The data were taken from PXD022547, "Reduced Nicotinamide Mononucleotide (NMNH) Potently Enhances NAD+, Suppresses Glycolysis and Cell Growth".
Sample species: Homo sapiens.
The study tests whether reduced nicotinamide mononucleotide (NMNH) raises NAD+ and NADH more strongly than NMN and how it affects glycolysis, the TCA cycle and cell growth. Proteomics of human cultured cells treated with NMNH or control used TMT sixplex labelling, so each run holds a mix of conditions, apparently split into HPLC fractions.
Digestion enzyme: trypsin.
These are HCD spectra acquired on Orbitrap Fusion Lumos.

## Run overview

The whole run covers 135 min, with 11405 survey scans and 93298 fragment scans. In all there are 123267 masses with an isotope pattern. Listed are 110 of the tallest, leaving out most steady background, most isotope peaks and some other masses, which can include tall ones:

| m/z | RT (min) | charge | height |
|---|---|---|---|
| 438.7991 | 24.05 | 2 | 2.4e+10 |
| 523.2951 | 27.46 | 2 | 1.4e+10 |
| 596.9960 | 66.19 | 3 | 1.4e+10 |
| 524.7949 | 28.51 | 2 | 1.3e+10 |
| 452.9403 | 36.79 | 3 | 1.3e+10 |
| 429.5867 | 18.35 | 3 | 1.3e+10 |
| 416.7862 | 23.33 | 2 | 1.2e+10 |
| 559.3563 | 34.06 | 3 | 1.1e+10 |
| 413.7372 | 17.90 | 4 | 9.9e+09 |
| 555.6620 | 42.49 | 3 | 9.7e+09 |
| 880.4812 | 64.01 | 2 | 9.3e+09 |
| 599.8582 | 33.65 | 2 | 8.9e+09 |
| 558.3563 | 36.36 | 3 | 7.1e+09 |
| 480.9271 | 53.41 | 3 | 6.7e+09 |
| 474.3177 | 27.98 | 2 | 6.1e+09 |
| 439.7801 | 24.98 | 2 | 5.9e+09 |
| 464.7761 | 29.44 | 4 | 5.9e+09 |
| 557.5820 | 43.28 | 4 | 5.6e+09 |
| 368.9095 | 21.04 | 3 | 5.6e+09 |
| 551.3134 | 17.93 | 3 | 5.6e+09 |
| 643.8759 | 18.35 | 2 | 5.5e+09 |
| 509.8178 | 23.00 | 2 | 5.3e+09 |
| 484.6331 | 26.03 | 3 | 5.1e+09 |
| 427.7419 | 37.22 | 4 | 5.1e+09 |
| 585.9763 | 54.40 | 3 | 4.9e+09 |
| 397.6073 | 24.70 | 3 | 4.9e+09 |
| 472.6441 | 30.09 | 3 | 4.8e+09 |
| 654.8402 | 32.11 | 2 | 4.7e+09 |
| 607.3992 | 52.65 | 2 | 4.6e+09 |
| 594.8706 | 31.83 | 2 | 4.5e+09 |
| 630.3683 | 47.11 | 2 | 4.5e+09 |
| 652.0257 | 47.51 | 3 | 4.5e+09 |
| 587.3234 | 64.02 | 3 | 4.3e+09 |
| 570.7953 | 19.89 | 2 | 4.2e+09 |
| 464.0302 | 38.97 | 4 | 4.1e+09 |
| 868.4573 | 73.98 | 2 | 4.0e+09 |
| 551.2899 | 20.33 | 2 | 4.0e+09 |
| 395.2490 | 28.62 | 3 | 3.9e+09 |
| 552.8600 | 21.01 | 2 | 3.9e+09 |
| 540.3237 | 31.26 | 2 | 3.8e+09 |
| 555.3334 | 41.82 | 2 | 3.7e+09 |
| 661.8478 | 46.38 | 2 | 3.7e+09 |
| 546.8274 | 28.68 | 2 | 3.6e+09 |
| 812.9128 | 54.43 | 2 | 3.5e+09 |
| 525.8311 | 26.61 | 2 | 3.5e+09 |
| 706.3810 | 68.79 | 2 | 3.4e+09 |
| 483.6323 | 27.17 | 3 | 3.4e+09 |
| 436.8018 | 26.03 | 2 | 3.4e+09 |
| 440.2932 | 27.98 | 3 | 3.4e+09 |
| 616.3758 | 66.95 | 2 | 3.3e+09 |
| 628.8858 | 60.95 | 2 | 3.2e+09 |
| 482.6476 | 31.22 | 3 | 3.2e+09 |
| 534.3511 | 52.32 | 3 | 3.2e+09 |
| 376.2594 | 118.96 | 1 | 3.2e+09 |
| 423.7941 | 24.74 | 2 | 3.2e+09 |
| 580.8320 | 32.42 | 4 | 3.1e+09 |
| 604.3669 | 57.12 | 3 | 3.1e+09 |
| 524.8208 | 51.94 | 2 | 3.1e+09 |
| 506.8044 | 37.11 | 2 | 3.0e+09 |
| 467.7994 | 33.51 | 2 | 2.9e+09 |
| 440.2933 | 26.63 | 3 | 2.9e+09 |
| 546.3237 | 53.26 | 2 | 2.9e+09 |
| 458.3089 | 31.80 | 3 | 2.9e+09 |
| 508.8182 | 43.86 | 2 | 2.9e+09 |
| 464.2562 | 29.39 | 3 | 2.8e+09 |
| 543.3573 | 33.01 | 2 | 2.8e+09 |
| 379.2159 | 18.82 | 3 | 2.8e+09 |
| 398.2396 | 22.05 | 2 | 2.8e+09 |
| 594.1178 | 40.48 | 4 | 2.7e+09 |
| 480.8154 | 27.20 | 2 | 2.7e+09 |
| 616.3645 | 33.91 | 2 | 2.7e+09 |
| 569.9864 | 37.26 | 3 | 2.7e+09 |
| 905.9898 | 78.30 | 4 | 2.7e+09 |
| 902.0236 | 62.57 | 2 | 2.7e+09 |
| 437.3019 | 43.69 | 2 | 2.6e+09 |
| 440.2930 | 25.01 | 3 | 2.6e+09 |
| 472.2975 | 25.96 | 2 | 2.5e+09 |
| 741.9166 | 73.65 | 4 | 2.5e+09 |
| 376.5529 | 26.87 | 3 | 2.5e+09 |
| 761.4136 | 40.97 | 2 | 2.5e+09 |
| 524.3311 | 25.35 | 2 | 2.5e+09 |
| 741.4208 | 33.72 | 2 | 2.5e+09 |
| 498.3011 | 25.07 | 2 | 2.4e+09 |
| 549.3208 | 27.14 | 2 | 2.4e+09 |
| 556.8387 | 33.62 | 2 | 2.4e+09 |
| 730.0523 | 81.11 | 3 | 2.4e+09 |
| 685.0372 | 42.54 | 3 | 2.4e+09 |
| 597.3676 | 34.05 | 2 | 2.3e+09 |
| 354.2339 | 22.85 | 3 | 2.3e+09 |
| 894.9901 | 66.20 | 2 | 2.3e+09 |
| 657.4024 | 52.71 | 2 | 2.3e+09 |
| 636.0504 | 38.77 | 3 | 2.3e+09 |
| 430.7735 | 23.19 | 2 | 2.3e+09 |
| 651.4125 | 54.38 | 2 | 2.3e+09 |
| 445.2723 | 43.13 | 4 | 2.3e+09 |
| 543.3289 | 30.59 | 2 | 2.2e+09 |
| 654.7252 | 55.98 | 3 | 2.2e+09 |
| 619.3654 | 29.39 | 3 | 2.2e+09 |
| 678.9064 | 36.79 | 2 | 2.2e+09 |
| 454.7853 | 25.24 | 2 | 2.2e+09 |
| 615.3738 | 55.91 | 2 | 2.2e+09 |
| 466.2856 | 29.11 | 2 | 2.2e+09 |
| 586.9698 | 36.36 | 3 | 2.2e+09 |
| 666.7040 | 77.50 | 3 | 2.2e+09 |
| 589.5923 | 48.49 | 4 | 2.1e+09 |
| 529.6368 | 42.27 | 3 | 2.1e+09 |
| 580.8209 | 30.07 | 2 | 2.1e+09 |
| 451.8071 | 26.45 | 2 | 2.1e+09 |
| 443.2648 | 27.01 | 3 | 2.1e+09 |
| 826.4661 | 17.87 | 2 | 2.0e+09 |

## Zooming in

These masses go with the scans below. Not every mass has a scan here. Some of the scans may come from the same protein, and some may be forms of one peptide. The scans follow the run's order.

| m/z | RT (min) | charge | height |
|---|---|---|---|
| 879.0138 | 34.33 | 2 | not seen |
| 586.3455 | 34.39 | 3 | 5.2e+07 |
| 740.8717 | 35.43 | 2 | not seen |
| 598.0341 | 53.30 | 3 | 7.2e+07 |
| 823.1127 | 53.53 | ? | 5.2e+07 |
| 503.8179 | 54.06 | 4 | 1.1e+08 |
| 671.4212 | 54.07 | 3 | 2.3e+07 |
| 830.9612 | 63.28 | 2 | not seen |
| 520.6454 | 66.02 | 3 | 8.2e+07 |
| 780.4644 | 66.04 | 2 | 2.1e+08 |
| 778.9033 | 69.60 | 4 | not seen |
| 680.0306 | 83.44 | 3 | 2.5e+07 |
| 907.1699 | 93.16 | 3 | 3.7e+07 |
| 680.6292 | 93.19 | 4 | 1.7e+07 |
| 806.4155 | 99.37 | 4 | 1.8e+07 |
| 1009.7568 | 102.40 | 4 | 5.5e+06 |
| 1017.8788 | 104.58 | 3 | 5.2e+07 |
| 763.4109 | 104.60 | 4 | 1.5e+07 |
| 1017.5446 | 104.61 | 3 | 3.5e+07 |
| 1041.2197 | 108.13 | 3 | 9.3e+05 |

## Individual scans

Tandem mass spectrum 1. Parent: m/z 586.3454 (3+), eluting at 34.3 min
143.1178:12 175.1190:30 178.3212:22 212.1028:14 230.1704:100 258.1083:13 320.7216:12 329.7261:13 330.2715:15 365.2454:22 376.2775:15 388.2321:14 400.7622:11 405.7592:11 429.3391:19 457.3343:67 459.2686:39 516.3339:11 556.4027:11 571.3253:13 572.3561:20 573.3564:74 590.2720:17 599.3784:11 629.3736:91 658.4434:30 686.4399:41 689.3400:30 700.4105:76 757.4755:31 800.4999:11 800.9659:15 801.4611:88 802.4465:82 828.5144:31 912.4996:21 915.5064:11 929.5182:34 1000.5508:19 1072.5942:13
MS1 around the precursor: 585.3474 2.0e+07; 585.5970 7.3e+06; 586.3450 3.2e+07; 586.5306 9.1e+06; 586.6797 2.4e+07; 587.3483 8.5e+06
Plausible peptides: {"K[+229.1629]GTGIAAQTAGIAAAAR": "98%"}
Protein: Small ribosomal subunit protein uS11m (MRPS11, P82912)
What each peak is: 175.12 y1, 230.17 cleaved tag, 330.27 a1, 388.23 y4, 405.76 b7-H2O²⁺, 459.27 y5, 516.33 b3, 572.36 y6, 573.36 b4, 629.37 y7, 658.44 a5, 686.44 b5, 700.41 y8, 757.48 b6, 801.46 y9, 828.51 b7, 912.50 y10-NH3, 929.52 y10, 1000.55 y11

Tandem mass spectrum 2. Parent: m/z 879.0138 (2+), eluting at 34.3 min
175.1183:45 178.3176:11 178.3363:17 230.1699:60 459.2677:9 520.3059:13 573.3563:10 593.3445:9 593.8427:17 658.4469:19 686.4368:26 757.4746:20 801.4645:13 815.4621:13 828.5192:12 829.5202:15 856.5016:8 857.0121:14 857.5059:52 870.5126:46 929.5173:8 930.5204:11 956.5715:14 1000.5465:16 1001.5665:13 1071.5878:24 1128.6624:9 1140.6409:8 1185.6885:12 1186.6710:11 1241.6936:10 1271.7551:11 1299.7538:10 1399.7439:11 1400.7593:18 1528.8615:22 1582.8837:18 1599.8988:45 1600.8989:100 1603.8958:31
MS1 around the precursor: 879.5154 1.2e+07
The same neutral mass as scan 1, at another charge and at about the same time. The peaks in common include scan 1's b5, b6, b7, y1, y5, y9, y10 and y11.
Plausible peptides: {"K[+229.1629]GTGIAAQTAGIAAAAR": "55%", "[+229.1629]-KGTGIAAQTAGIAAAAR": "45%"}
Protein: Small ribosomal subunit protein uS11m (MRPS11, P82912)
What each peak is (first sequence): 175.12 y1, 230.17 cleaved tag, 459.27 y5, 520.31 b9-H2O²⁺, 573.36 b4, 593.34 b11²⁺, 658.45 a5, 686.44 b5, 757.47 b6, 801.46 y9, 828.52 b7, 870.51 prec-NH3²⁺, 929.52 y10, 956.57 b8, 1000.55 y11, 1071.59 y12, 1128.66 b10, 1185.69 b11, 1241.69 y14, 1399.74 y16, 1400.76 y16 isotope, 1582.88 b16

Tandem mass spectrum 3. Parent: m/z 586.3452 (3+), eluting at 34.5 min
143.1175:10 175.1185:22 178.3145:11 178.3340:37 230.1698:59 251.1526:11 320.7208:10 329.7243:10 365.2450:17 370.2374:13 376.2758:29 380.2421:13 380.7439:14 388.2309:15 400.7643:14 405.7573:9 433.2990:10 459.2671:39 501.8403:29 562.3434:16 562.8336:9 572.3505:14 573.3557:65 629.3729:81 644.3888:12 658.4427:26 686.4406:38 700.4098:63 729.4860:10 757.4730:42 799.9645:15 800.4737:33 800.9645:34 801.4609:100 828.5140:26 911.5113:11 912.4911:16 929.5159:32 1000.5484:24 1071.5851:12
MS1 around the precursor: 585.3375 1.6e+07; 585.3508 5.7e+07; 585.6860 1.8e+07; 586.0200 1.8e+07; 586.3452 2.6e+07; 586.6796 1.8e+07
The same precursor as scan 1 and at about the same time. Recurring here: that scan's y4, y5, y6, y7, y8, y9, y10 and y11.
Plausible peptides: {"K[+229.1629]GTGIAAQTAGIAAAAR": "98%"}
Protein: Small ribosomal subunit protein uS11m (MRPS11, P82912)
What each peak is: 175.12 y1, 230.17 cleaved tag, 370.24 b6-H2O²⁺, 388.23 y4, 405.76 b7-H2O²⁺, 459.27 y5, 572.35 y6, 573.36 b4, 629.37 y7, 658.44 a5, 686.44 b5, 700.41 y8, 729.49 a6, 757.47 b6, 801.46 y9, 828.51 b7, 911.51 y10-H2O, 912.49 y10-NH3, 929.52 y10, 1000.55 y11, 1071.59 y12

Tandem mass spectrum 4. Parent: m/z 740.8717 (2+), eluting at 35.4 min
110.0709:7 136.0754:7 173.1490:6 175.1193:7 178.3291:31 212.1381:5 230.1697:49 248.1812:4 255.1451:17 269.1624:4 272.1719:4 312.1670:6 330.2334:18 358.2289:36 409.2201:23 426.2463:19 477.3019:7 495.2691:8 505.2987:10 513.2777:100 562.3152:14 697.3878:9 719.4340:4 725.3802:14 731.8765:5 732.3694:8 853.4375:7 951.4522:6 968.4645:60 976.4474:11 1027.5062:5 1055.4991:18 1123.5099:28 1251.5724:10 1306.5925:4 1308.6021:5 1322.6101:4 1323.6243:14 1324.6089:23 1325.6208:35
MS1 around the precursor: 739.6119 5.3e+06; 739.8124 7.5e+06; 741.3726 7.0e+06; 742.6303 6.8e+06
Plausible peptides: {"[+229.1629]-QFGYQDSPGPR": "99%"}
Protein: Zinc finger protein 24 (ZNF24, P17028)
What each peak is: 136.08 immonium Y, 175.12 y1, 230.17 cleaved tag, 255.15 y2-NH3, 272.17 y2, 312.17 y3-NH3, 330.23 a1, 358.23 b1, 409.22 y4-NH3, 426.25 y4, 477.30 a2, 495.27 y5-H2O, 505.30 b2, 513.28 y5, 562.32 b3, 697.39 a4, 725.38 b4, 731.88 prec-H2O²⁺, 853.44 b5, 951.45 b6-NH3, 968.46 b6, 976.45 y9, 1027.51 a7, 1055.50 b7, 1123.51 y10

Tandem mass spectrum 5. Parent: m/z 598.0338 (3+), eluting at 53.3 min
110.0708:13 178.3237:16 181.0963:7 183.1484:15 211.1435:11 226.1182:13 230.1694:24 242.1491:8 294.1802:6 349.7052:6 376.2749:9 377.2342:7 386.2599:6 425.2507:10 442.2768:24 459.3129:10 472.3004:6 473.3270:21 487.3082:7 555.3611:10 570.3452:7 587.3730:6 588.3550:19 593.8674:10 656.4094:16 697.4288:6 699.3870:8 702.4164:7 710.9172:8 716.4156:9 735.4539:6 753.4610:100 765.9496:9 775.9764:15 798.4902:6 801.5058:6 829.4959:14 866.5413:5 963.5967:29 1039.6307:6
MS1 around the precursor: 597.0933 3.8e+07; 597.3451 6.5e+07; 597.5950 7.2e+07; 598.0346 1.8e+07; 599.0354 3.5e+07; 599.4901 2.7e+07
Plausible peptides: {"IQTK[+229.1629]EPLPTLPLGR": "99%"}
Protein: Serine protease HTRA2, mitochondrial (HTRA2, O43464)
What each peak is: 183.15 internal-PL-CO, 211.14 internal-PL, 230.17 cleaved tag, 242.15 b2, 377.23 y7²⁺, 425.25 y4-NH3, 442.28 y4, 459.31 internal-TK[+229.1629], 487.31 internal-K[+229.1629]E, 555.36 y5, 570.35 internal-TK[+229.1629]E-H2O, 587.37 internal-QTK[+229.1629], 588.36 internal-TK[+229.1629]E, 656.41 y6, 716.42 internal-QTK[+229.1629]E, 735.45 y7-H2O, 753.46 y7, 775.98 y12²⁺, 801.51 a5, 829.50 b5, 866.54 y8, 963.60 y9, 1039.63 b7

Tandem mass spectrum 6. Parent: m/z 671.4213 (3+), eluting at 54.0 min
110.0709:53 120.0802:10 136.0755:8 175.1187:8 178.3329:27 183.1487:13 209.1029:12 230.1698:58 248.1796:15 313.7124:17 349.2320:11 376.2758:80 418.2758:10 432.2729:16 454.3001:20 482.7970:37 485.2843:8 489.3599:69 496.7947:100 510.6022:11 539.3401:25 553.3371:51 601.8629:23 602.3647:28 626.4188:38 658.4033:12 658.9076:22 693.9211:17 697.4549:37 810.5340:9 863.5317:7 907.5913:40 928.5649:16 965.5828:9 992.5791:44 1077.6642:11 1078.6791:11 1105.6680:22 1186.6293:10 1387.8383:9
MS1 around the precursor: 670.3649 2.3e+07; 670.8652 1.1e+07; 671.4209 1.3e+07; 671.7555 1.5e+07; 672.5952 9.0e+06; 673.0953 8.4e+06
Plausible peptides: {"[+229.1629]-K[+229.1629]FEEIPIAHIK[+229.1629]": "99%"}
Protein: Small ribosomal subunit protein uS11m (MRPS11, P82912)
What each peak is: 110.07 immonium H, 120.08 immonium F, 209.10 internal-AH, 230.17 cleaved tag, 313.71 y3²⁺, 349.23 y4²⁺, 376.28 y1, 432.27 b3²⁺, 454.30 y6²⁺, 489.36 y2, 496.79 b4²⁺, 553.34 b5²⁺, 601.86 b6²⁺, 602.36 b6²⁺ isotope, 626.42 y3, 658.40 b7²⁺, 693.92 b8²⁺, 697.45 y4, 810.53 y5, 863.53 b3, 907.59 y6, 992.58 b4, 1077.66 a5, 1105.67 b5

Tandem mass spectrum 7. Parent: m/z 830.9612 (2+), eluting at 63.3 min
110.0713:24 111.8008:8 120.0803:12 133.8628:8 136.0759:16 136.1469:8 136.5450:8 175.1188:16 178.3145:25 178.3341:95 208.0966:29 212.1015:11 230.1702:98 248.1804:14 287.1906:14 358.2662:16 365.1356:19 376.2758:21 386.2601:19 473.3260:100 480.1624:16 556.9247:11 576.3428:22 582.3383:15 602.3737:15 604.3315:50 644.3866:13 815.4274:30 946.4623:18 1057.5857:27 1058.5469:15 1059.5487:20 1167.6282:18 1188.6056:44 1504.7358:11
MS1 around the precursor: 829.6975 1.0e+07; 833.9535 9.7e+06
Plausible peptides: {"[+229.1629]-GVSMPNMLEPK[+229.1629]": "99%"}
Protein: Actin-binding LIM protein 1 (ABLIM1, O14639)
What each peak is: 212.10 internal-PN, 230.17 cleaved tag, 287.19 b1, 358.27 a2, 376.28 y1, 386.26 b2, 473.33 y2, 602.37 y3, 604.33 b4, 815.43 b6, 946.46 b7, 1057.59 y7, 1059.55 b8, 1188.61 b9

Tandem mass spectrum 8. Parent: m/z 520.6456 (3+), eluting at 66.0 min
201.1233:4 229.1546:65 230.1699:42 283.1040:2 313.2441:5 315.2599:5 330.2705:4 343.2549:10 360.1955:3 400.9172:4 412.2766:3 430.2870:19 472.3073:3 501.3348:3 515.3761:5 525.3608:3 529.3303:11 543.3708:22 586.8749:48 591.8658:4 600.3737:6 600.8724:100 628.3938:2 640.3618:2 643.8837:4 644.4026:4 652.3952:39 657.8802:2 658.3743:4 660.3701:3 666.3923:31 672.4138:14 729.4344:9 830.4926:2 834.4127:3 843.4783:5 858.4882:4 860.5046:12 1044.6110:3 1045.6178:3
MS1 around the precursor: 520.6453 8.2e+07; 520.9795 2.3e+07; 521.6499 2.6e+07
Plausible peptides: {"[+229.1629]-ISIEGNK[+229.1629]MPL": "99%"}
Protein: Protein IWS1 homolog (IWS1, Q96ST2)
What each peak is: 201.12 internal-SI, 229.15 y2, 230.17 cleaved tag, 315.26 a1, 343.25 b1, 360.20 y3, 412.28 b2-H2O, 430.29 b2, 472.31 internal-NK[+229.1629], 515.38 a3, 525.36 b3-H2O, 529.33 internal-GNK[+229.1629], 543.37 b3, 591.87 b7-H2O²⁺, 600.87 b7²⁺, 657.88 b8-NH3²⁺, 658.37 internal-EGNK[+229.1629], 660.37 internal-GNK[+229.1629]M, 666.39 b8²⁺, 672.41 b4, 729.43 b5, 843.48 b6

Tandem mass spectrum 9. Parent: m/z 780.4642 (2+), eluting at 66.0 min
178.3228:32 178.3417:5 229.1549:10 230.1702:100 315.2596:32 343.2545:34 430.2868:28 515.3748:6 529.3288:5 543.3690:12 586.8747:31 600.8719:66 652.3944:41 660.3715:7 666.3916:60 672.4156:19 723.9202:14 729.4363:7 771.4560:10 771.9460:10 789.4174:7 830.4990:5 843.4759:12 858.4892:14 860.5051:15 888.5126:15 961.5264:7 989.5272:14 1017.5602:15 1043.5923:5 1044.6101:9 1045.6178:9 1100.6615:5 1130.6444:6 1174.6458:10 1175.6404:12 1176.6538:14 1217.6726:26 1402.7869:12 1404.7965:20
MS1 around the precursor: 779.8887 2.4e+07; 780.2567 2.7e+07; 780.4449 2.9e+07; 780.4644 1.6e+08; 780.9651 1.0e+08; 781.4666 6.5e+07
Same neutral mass as scan 8, in a different charge state and at about the same time. Recurring here: that scan's b2, b3, b4, b5, b6, b7²⁺, b8²⁺ and y2.
Plausible peptides: {"[+229.1629]-ISIEGNK[+229.1629]MPL": "99%"}
Protein: Protein IWS1 homolog (IWS1, Q96ST2)
What each peak is: 229.15 y2, 230.17 cleaved tag, 315.26 a1, 343.25 b1, 430.29 b2, 515.37 a3, 529.33 internal-GNK[+229.1629], 543.37 b3, 600.87 b7²⁺, 660.37 internal-GNK[+229.1629]M, 666.39 b8²⁺, 672.42 b4, 729.44 b5, 771.46 prec-H2O²⁺, 771.95 prec-NH3²⁺, 843.48 b6, 888.51 y6, 1017.56 y7, 1130.64 y8, 1217.67 y9

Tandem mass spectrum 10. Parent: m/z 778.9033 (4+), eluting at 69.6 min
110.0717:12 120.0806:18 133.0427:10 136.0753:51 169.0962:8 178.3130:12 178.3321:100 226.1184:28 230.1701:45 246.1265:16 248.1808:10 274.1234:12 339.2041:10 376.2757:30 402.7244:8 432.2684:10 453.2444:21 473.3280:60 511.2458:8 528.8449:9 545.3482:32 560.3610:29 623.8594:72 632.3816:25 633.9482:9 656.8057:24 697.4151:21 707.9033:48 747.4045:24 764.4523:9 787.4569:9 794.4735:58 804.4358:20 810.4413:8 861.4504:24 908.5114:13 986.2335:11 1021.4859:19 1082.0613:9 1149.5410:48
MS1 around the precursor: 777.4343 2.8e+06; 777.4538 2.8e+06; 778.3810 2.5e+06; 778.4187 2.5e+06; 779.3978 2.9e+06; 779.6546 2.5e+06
Plausible peptides: {"[+229.1629]-TTLSN[+0.9840]GGC[+57.0215]QYLC[+57.0215]LPAPQINPHSPK[+229.1629]": "99%"}
Protein: Low-density lipoprotein receptor (LDLR, P01130)
What each peak is: 110.07 immonium H, 133.04 immonium C(cam), 136.08 immonium Y, 169.10 internal-PA, 226.12 internal-PQ, 230.17 cleaved tag, 246.13 internal-LC[+57.0215]-CO, 274.12 internal-LC[+57.0215], 339.20 internal-PQI, 376.28 y1, 432.27 b2, 453.24 internal-PQIN, 473.33 y2, 545.35 b3, 560.36 y3, 623.86 y9²⁺, 632.38 b4, 697.42 y4, 707.90 y11²⁺, 747.40 b5, 764.45 y12²⁺, 794.47 y5, 804.44 b6, 861.45 b7, 908.51 y6, 1021.49 b8, 1149.54 b9

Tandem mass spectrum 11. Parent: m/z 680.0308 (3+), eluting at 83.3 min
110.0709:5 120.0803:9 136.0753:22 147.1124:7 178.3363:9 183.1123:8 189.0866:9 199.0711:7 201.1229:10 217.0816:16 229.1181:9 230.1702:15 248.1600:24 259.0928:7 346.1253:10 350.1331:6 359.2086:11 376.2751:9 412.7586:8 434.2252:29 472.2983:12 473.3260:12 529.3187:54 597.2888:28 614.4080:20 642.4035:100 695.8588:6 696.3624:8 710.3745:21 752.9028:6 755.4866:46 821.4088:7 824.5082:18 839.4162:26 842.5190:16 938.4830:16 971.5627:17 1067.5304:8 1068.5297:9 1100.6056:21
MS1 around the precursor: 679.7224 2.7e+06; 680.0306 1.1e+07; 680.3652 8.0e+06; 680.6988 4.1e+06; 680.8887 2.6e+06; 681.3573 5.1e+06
Plausible peptides: no reliable match

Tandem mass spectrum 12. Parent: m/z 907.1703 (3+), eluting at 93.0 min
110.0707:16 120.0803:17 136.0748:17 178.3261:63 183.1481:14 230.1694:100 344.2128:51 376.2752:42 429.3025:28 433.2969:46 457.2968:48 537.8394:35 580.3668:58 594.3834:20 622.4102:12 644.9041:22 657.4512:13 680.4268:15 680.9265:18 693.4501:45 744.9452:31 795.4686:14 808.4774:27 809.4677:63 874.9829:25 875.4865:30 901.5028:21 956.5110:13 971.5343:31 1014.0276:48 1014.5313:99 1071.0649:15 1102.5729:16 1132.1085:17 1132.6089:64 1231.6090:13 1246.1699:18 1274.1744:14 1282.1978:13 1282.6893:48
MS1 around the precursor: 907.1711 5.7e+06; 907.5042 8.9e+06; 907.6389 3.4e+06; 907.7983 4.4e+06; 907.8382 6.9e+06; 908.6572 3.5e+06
Plausible peptides: {"[+229.1629]-NLPYK[+229.1629]ITAEEMYDIFGK[+229.1629]": "99%"}
Protein: Splicing factor 3B subunit 6 (SF3B6, Q9Y3B4)
What each peak is: 120.08 immonium F, 136.07 immonium Y, 230.17 cleaved tag, 344.21 b1, 376.28 y1, 429.30 a2, 433.30 y2, 457.30 b2, 537.84 b5²⁺, 580.37 y3, 594.38 b6²⁺, 644.90 b7²⁺, 680.43 b8²⁺, 680.93 b8²⁺ isotope, 693.45 y4, 744.95 b9²⁺, 808.48 y5, 809.47 b10²⁺, 874.98 b11²⁺, 875.49 b11²⁺ isotope, 901.50 prec-NH3³⁺, 956.51 b12²⁺, 971.53 y6, 1014.03 b13²⁺, 1014.53 b13²⁺ isotope, 1102.57 y7, 1132.11 y15²⁺, 1231.61 y8

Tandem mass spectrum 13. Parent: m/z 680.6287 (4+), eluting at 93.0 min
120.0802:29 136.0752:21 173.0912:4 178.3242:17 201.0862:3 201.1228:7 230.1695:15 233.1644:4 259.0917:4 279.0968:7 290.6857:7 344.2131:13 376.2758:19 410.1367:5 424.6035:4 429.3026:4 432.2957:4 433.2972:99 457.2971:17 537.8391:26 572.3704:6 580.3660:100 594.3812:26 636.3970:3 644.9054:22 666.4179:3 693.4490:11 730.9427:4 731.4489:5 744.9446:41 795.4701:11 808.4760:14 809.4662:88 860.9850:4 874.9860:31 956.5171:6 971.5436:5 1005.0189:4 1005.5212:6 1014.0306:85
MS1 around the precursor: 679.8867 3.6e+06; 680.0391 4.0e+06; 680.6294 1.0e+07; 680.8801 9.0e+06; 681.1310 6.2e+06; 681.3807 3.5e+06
The same neutral mass as scan 12, at another charge and at about the same time. Shared peaks include that scan's b12²⁺, b13²⁺, y1, y2, y3, y4, y5 and y6.
Plausible peptides: {"[+229.1629]-NLPYK[+229.1629]ITAEEMYDIFGK[+229.1629]": "99%"}
Protein: Splicing factor 3B subunit 6 (SF3B6, Q9Y3B4)
What each peak is: 120.08 immonium F, 136.08 immonium Y, 173.09 internal-TA, 201.09 internal-AE, 230.17 cleaved tag, 259.09 internal-EE, 279.10 internal-YD, 290.69 y3²⁺, 344.21 b1, 376.28 y1, 410.14 internal-MYD, 429.30 a2, 433.30 y2, 457.30 b2, 537.84 b5²⁺, 580.37 y3, 594.38 b6²⁺, 636.40 b7-NH3²⁺, 644.91 b7²⁺, 693.45 y4, 744.94 b9²⁺, 808.48 y5, 809.47 b10²⁺, 874.99 b11²⁺, 956.52 b12²⁺, 971.54 y6, 1005.02 b13-H2O²⁺, 1005.52 b13-NH3²⁺, 1014.03 b13²⁺

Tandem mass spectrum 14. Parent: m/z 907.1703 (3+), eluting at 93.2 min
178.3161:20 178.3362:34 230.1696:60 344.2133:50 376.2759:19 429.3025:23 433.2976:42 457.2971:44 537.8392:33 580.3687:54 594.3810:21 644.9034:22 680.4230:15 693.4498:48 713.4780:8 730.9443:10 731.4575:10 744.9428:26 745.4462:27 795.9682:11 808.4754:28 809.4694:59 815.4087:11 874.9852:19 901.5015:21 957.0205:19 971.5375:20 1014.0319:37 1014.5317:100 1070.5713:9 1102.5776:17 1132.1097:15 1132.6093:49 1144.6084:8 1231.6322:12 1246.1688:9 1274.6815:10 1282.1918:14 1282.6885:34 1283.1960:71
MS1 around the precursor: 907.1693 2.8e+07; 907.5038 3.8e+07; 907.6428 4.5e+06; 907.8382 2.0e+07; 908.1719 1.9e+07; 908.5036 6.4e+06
Same precursor as scan 12 and at about the same time. Shared peaks include scan 12's y2, y3, y4, y5, y6, y7, y8 and y15²⁺.
Plausible peptides: {"[+229.1629]-NLPYK[+229.1629]ITAEEMYDIFGK[+229.1629]": "99%"}
Protein: Splicing factor 3B subunit 6 (SF3B6, Q9Y3B4)
What each peak is: 230.17 cleaved tag, 344.21 b1, 376.28 y1, 429.30 a2, 433.30 y2, 457.30 b2, 537.84 b5²⁺, 580.37 y3, 594.38 b6²⁺, 644.90 b7²⁺, 680.42 b8²⁺, 693.45 y4, 744.94 b9²⁺, 745.45 b9²⁺ isotope, 808.48 y5, 809.47 b10²⁺, 874.99 b11²⁺, 901.50 prec-NH3³⁺, 971.54 y6, 1014.03 b13²⁺, 1070.57 b14²⁺, 1102.58 y7, 1132.11 y15²⁺, 1231.63 y8

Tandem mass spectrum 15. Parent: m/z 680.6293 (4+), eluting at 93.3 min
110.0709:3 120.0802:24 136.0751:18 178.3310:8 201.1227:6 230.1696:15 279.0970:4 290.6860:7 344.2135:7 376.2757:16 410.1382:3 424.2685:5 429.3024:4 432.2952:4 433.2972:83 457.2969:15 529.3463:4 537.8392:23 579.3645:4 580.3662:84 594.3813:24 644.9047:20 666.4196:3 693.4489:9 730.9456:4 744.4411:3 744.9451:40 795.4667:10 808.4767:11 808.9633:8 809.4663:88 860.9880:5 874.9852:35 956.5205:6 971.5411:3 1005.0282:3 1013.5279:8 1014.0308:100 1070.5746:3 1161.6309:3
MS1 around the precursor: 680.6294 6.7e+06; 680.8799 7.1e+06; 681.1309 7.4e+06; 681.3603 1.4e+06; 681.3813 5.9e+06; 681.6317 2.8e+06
The same neutral mass as scan 12, at another charge and at about the same time. The peaks in common include scan 12's b12²⁺, b13²⁺, y1, y2, y3, y4, y5 and y6.
Plausible peptides: {"[+229.1629]-NLPYK[+229.1629]ITAEEMYDIFGK[+229.1629]": "99%"}
Protein: Splicing factor 3B subunit 6 (SF3B6, Q9Y3B4)
What each peak is: 120.08 immonium F, 136.08 immonium Y, 230.17 cleaved tag, 279.10 internal-YD, 290.69 y3²⁺, 344.21 b1, 376.28 y1, 410.14 internal-MYD, 429.30 a2, 433.30 y2, 457.30 b2, 537.84 b5²⁺, 580.37 y3, 594.38 b6²⁺, 644.90 b7²⁺, 693.45 y4, 744.95 b9²⁺, 808.48 y5, 809.47 b10²⁺, 874.99 b11²⁺, 956.52 b12²⁺, 971.54 y6, 1005.03 b13-H2O²⁺, 1014.03 b13²⁺, 1070.57 b14²⁺

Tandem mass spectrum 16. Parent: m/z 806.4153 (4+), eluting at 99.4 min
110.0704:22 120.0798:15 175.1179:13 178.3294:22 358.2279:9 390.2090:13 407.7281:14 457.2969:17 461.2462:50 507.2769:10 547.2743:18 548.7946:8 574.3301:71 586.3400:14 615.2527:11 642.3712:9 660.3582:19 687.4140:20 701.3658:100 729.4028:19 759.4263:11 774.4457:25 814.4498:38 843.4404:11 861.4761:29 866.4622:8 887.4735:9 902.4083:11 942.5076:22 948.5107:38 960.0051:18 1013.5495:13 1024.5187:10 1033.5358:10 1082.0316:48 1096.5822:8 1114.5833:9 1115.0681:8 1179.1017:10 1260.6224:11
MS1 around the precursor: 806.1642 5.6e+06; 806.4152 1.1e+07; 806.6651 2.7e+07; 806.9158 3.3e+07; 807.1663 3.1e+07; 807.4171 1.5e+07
Plausible peptides: {"[+229.1629]-AMDLVQEEFLQRLDFYQHSWLPAR isolated at M+1": "90%"}
Protein: MYG1 exonuclease (MYG1, Q9HB07)
What each peak is: 110.07 immonium H, 120.08 immonium F, 175.12 y1, 547.27 b3, 642.37 y5, 660.36 b4, 729.40 y6, 759.43 b5, 866.46 y7, 1024.52 b15-NH3²⁺

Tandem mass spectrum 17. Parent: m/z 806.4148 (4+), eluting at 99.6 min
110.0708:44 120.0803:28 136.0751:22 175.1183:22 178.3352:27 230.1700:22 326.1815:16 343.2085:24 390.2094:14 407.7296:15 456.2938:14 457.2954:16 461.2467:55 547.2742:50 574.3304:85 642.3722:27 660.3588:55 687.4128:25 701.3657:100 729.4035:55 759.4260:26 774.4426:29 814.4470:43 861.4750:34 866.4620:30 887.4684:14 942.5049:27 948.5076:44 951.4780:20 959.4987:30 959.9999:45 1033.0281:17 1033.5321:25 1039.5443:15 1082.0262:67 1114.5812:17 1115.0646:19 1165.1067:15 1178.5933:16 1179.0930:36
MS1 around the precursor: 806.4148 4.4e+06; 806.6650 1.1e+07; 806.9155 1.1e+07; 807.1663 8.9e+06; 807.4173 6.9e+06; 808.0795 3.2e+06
Plausible peptides: {"[+229.1629]-AMDLVQEEFLQRLDFYQHSWLPAR isolated at M+1": "98%"}
Protein: MYG1 exonuclease (MYG1, Q9HB07)
What each peak is: 110.07 immonium H, 120.08 immonium F, 136.08 immonium Y, 175.12 y1, 230.17 cleaved tag, 326.18 y3-NH3, 343.21 y3, 456.29 y4, 547.27 b3, 642.37 y5, 660.36 b4, 729.40 y6, 759.43 b5, 866.46 y7, 959.50 b14²⁺, 960.00 b14²⁺ isotope, 1033.03 b15²⁺, 1033.53 b15²⁺ isotope, 1178.59 b17²⁺, 1179.09 b17²⁺ isotope

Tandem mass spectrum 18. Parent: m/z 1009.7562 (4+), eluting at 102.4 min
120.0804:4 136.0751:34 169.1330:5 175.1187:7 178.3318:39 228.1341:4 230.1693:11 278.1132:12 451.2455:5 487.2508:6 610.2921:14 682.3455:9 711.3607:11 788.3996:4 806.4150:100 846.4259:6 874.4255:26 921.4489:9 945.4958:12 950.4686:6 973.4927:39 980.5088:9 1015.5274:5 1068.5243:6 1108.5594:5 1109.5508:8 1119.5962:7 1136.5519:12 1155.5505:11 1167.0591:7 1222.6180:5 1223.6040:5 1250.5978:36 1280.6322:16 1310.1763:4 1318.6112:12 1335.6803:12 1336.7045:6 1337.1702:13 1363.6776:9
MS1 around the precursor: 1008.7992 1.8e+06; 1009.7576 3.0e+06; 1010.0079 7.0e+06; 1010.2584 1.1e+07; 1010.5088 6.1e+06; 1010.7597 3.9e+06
Plausible peptides: {"RFFPYYVYNIIGGLDEEGK[+229.1629]GAVYSFDPVGSYQR": "99%"}
Protein: Proteasome subunit beta type-1 (PSMB1, P20618)
What each peak is: 120.08 immonium F, 136.08 immonium Y, 175.12 y1, 228.13 internal-NI, 230.17 cleaved tag, 278.11 internal-YN, 451.25 b3, 487.25 b7²⁺, 610.29 y5, 682.35 b10²⁺, 711.36 b5, 788.40 y7-H2O, 806.42 y7, 846.43 a6, 874.43 b6, 921.45 y8, 945.50 a7, 973.49 b7, 980.51 y16²⁺, 1108.56 a8, 1109.55 y18²⁺, 1136.55 b8, 1155.55 y10, 1167.06 y19²⁺, 1223.60 y20²⁺, 1250.60 b9, 1280.63 y22²⁺, 1310.18 b21²⁺, 1318.61 y11, 1335.68 a10, 1337.17 y23²⁺, 1363.68 b10

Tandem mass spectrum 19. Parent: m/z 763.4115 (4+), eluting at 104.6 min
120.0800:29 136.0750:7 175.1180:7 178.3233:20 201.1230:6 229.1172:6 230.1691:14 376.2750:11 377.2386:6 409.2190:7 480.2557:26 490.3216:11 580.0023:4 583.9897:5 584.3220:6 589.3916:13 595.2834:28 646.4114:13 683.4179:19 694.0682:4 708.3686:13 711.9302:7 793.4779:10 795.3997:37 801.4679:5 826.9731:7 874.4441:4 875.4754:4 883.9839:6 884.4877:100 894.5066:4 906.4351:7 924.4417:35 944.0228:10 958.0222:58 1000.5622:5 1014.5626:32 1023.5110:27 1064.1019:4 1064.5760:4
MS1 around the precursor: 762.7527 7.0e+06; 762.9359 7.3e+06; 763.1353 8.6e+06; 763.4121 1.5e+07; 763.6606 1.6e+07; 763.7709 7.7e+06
Plausible peptides: {"[+229.1629]-FLVGFTNK[+229.1629]GTEDFIVESLDASFR": "99%"}
Protein: Translocon-associated protein subunit alpha (SSR1, P43307)
What each peak is: 120.08 immonium F, 175.12 y1, 201.12 internal-SL, 229.12 internal-VE, 230.17 cleaved tag, 377.24 b1, 409.22 y3, 480.26 y4, 490.32 b2, 589.39 b3, 595.28 y5, 646.41 b4, 683.42 b8²⁺, 708.37 y6, 711.93 b9²⁺, 793.48 b5, 795.40 y7, 826.97 b11²⁺, 875.48 b12-H2O²⁺, 884.49 b12²⁺, 906.44 y8-H2O, 924.44 y8, 958.02 b13²⁺, 1014.56 b14²⁺, 1023.51 y9, 1064.10 b15²⁺

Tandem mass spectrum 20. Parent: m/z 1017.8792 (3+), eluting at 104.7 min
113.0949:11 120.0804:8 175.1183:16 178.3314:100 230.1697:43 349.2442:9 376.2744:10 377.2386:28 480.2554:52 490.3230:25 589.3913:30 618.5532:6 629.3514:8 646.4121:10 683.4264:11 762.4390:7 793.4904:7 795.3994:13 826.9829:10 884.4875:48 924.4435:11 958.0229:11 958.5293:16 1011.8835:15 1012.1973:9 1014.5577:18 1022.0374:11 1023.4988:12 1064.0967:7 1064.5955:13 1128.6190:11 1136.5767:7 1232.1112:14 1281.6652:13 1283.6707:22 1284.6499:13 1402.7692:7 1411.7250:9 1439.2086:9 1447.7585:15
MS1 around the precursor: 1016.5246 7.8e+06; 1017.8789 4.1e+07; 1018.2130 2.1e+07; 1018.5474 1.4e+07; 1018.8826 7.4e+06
Plausible peptides: {"[+229.1629]-FLVGFTNK[+229.1629]GTEDFIVESLDASFR isolated at M+1": "99%"}
Protein: Translocon-associated protein subunit alpha (SSR1, P43307)
What each peak is: 120.08 immonium F, 175.12 y1, 230.17 cleaved tag, 349.24 a1, 377.24 b1, 480.26 y4, 490.32 b2, 589.39 b3, 646.41 b4, 683.43 b8²⁺, 793.49 b5, 795.40 y7, 826.98 b11²⁺, 884.49 b12²⁺, 924.44 y8, 958.02 b13²⁺, 958.53 b13²⁺ isotope, 1011.88 prec-NH3³⁺, 1014.56 b14²⁺, 1022.04 y16²⁺, 1023.50 y9, 1064.10 b15²⁺, 1064.60 b15²⁺ isotope, 1128.62 b16²⁺, 1283.67 y11

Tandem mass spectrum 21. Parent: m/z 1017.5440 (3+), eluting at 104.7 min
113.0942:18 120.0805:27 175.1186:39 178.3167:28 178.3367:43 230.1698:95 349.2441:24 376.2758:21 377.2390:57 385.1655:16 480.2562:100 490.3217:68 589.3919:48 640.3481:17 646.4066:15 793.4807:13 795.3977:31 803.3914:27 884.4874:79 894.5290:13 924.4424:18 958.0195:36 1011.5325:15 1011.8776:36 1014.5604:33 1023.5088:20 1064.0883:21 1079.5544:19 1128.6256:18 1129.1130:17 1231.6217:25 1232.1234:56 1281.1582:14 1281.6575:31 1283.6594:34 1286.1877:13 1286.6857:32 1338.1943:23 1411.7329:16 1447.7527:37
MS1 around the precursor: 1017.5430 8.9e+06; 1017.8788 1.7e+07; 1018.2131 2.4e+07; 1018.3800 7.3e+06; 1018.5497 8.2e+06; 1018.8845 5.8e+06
Same neutral mass as scan 19, at another charge and at about the same time. Shared peaks include scan 19's b13²⁺, b14²⁺, b15²⁺, y1, y4, y7, y8 and y9.
Plausible peptides: {"[+229.1629]-FLVGFTNK[+229.1629]GTEDFIVESLDASFR": "99%"}
Protein: Translocon-associated protein subunit alpha (SSR1, P43307)
What each peak is: 120.08 immonium F, 175.12 y1, 230.17 cleaved tag, 349.24 a1, 377.24 b1, 480.26 y4, 490.32 b2, 589.39 b3, 646.41 b4, 793.48 b5, 795.40 y7, 884.49 b12²⁺, 894.53 b6, 924.44 y8, 958.02 b13²⁺, 1011.53 prec-H2O³⁺, 1011.88 prec-NH3³⁺, 1014.56 b14²⁺, 1023.51 y9, 1064.09 b15²⁺, 1128.63 b16²⁺, 1231.62 y20²⁺, 1232.12 y20²⁺ isotope, 1281.16 y21²⁺, 1281.66 y21²⁺ isotope, 1283.66 y11, 1286.19 b19²⁺, 1286.69 b19²⁺ isotope

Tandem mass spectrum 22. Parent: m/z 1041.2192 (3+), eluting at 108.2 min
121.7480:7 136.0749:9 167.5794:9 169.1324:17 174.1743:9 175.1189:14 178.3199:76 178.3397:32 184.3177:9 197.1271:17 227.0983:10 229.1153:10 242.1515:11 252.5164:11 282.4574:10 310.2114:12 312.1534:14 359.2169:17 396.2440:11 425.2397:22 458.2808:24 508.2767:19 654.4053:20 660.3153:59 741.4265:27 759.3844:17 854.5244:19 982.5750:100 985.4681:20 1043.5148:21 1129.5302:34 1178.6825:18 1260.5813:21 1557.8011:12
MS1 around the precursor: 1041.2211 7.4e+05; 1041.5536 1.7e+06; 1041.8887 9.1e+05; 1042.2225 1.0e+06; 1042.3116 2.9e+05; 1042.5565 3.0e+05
Plausible peptides: {"[+229.1629]-EVPVSLQPVLDTLLQMSGPEVPMGAER": "99%"}
Protein: WD repeat-containing protein 81 (WDR81, Q562E7)
What each peak is: 169.13 internal-VP-CO, 175.12 y1, 197.13 internal-VP, 242.15 internal-LQ, 310.21 internal-PVL, 359.22 b1, 425.24 internal-PVLD, 458.28 b2, 654.41 b4, 660.32 y6, 741.43 b5, 759.38 y7, 854.52 b6, 982.58 b7, 985.47 y9, 1129.53 y11, 1178.68 b9, 1260.58 y12

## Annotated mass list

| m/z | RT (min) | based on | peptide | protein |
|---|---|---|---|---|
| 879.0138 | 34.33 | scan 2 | K[+229.1629]GTGIAAQTAGIAAAAR (site uncertain) | MRPS11 |
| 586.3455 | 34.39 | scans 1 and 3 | K[+229.1629]GTGIAAQTAGIAAAAR | MRPS11 |
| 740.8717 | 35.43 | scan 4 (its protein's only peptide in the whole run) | [+229.1629]-QFGYQDSPGPR | ZNF24 (rests on one peptide) |
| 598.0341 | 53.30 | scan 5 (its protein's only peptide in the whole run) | IQTK[+229.1629]EPLPTLPLGR | HTRA2 (rests on one peptide) |
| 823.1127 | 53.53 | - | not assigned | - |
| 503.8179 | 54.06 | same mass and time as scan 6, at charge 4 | [+229.1629]-K[+229.1629]FEEIPIAHIK[+229.1629] | MRPS11 |
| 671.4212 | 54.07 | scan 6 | [+229.1629]-K[+229.1629]FEEIPIAHIK[+229.1629] | MRPS11 |
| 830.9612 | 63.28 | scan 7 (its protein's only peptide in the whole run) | [+229.1629]-GVSMPNMLEPK[+229.1629] | ABLIM1 (rests on one peptide) |
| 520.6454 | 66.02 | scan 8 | [+229.1629]-ISIEGNK[+229.1629]MPL | IWS1 |
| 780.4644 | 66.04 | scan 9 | [+229.1629]-ISIEGNK[+229.1629]MPL | IWS1 |
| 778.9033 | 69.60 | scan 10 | [+229.1629]-TTLSN[+0.9840]GGC[+57.0215]QYLC[+57.0215]LPAPQINPHSPK[+229.1629] | LDLR |
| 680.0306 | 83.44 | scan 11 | not assigned | - |
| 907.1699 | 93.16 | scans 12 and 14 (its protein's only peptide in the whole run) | [+229.1629]-NLPYK[+229.1629]ITAEEMYDIFGK[+229.1629] | SF3B6 (rests on one peptide) |
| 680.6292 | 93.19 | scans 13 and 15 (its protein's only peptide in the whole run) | [+229.1629]-NLPYK[+229.1629]ITAEEMYDIFGK[+229.1629] | SF3B6 (rests on one peptide) |
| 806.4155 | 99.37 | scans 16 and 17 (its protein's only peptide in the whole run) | [+229.1629]-AMDLVQEEFLQRLDFYQHSWLPAR isolated at M+1 | MYG1 (rests on one peptide) |
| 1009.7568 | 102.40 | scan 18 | RFFPYYVYNIIGGLDEEGK[+229.1629]GAVYSFDPVGSYQR | PSMB1 |
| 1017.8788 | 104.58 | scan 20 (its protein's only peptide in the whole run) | [+229.1629]-FLVGFTNK[+229.1629]GTEDFIVESLDASFR isolated at M+1 | SSR1 (rests on one peptide) |
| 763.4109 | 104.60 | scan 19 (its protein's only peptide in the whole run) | [+229.1629]-FLVGFTNK[+229.1629]GTEDFIVESLDASFR | SSR1 (rests on one peptide) |
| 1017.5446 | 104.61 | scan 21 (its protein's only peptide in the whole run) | [+229.1629]-FLVGFTNK[+229.1629]GTEDFIVESLDASFR | SSR1 (rests on one peptide) |
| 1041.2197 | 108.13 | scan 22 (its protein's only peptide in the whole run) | [+229.1629]-EVPVSLQPVLDTLLQMSGPEVPMGAER | WDR81 (rests on one peptide) |

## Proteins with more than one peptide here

- Scans 1, 2, 3 and 6: 2 peptides of Small ribosomal subunit protein uS11m (MRPS11, P82912). These scans cover residues 79-89 and 122-138 of its 194 residues.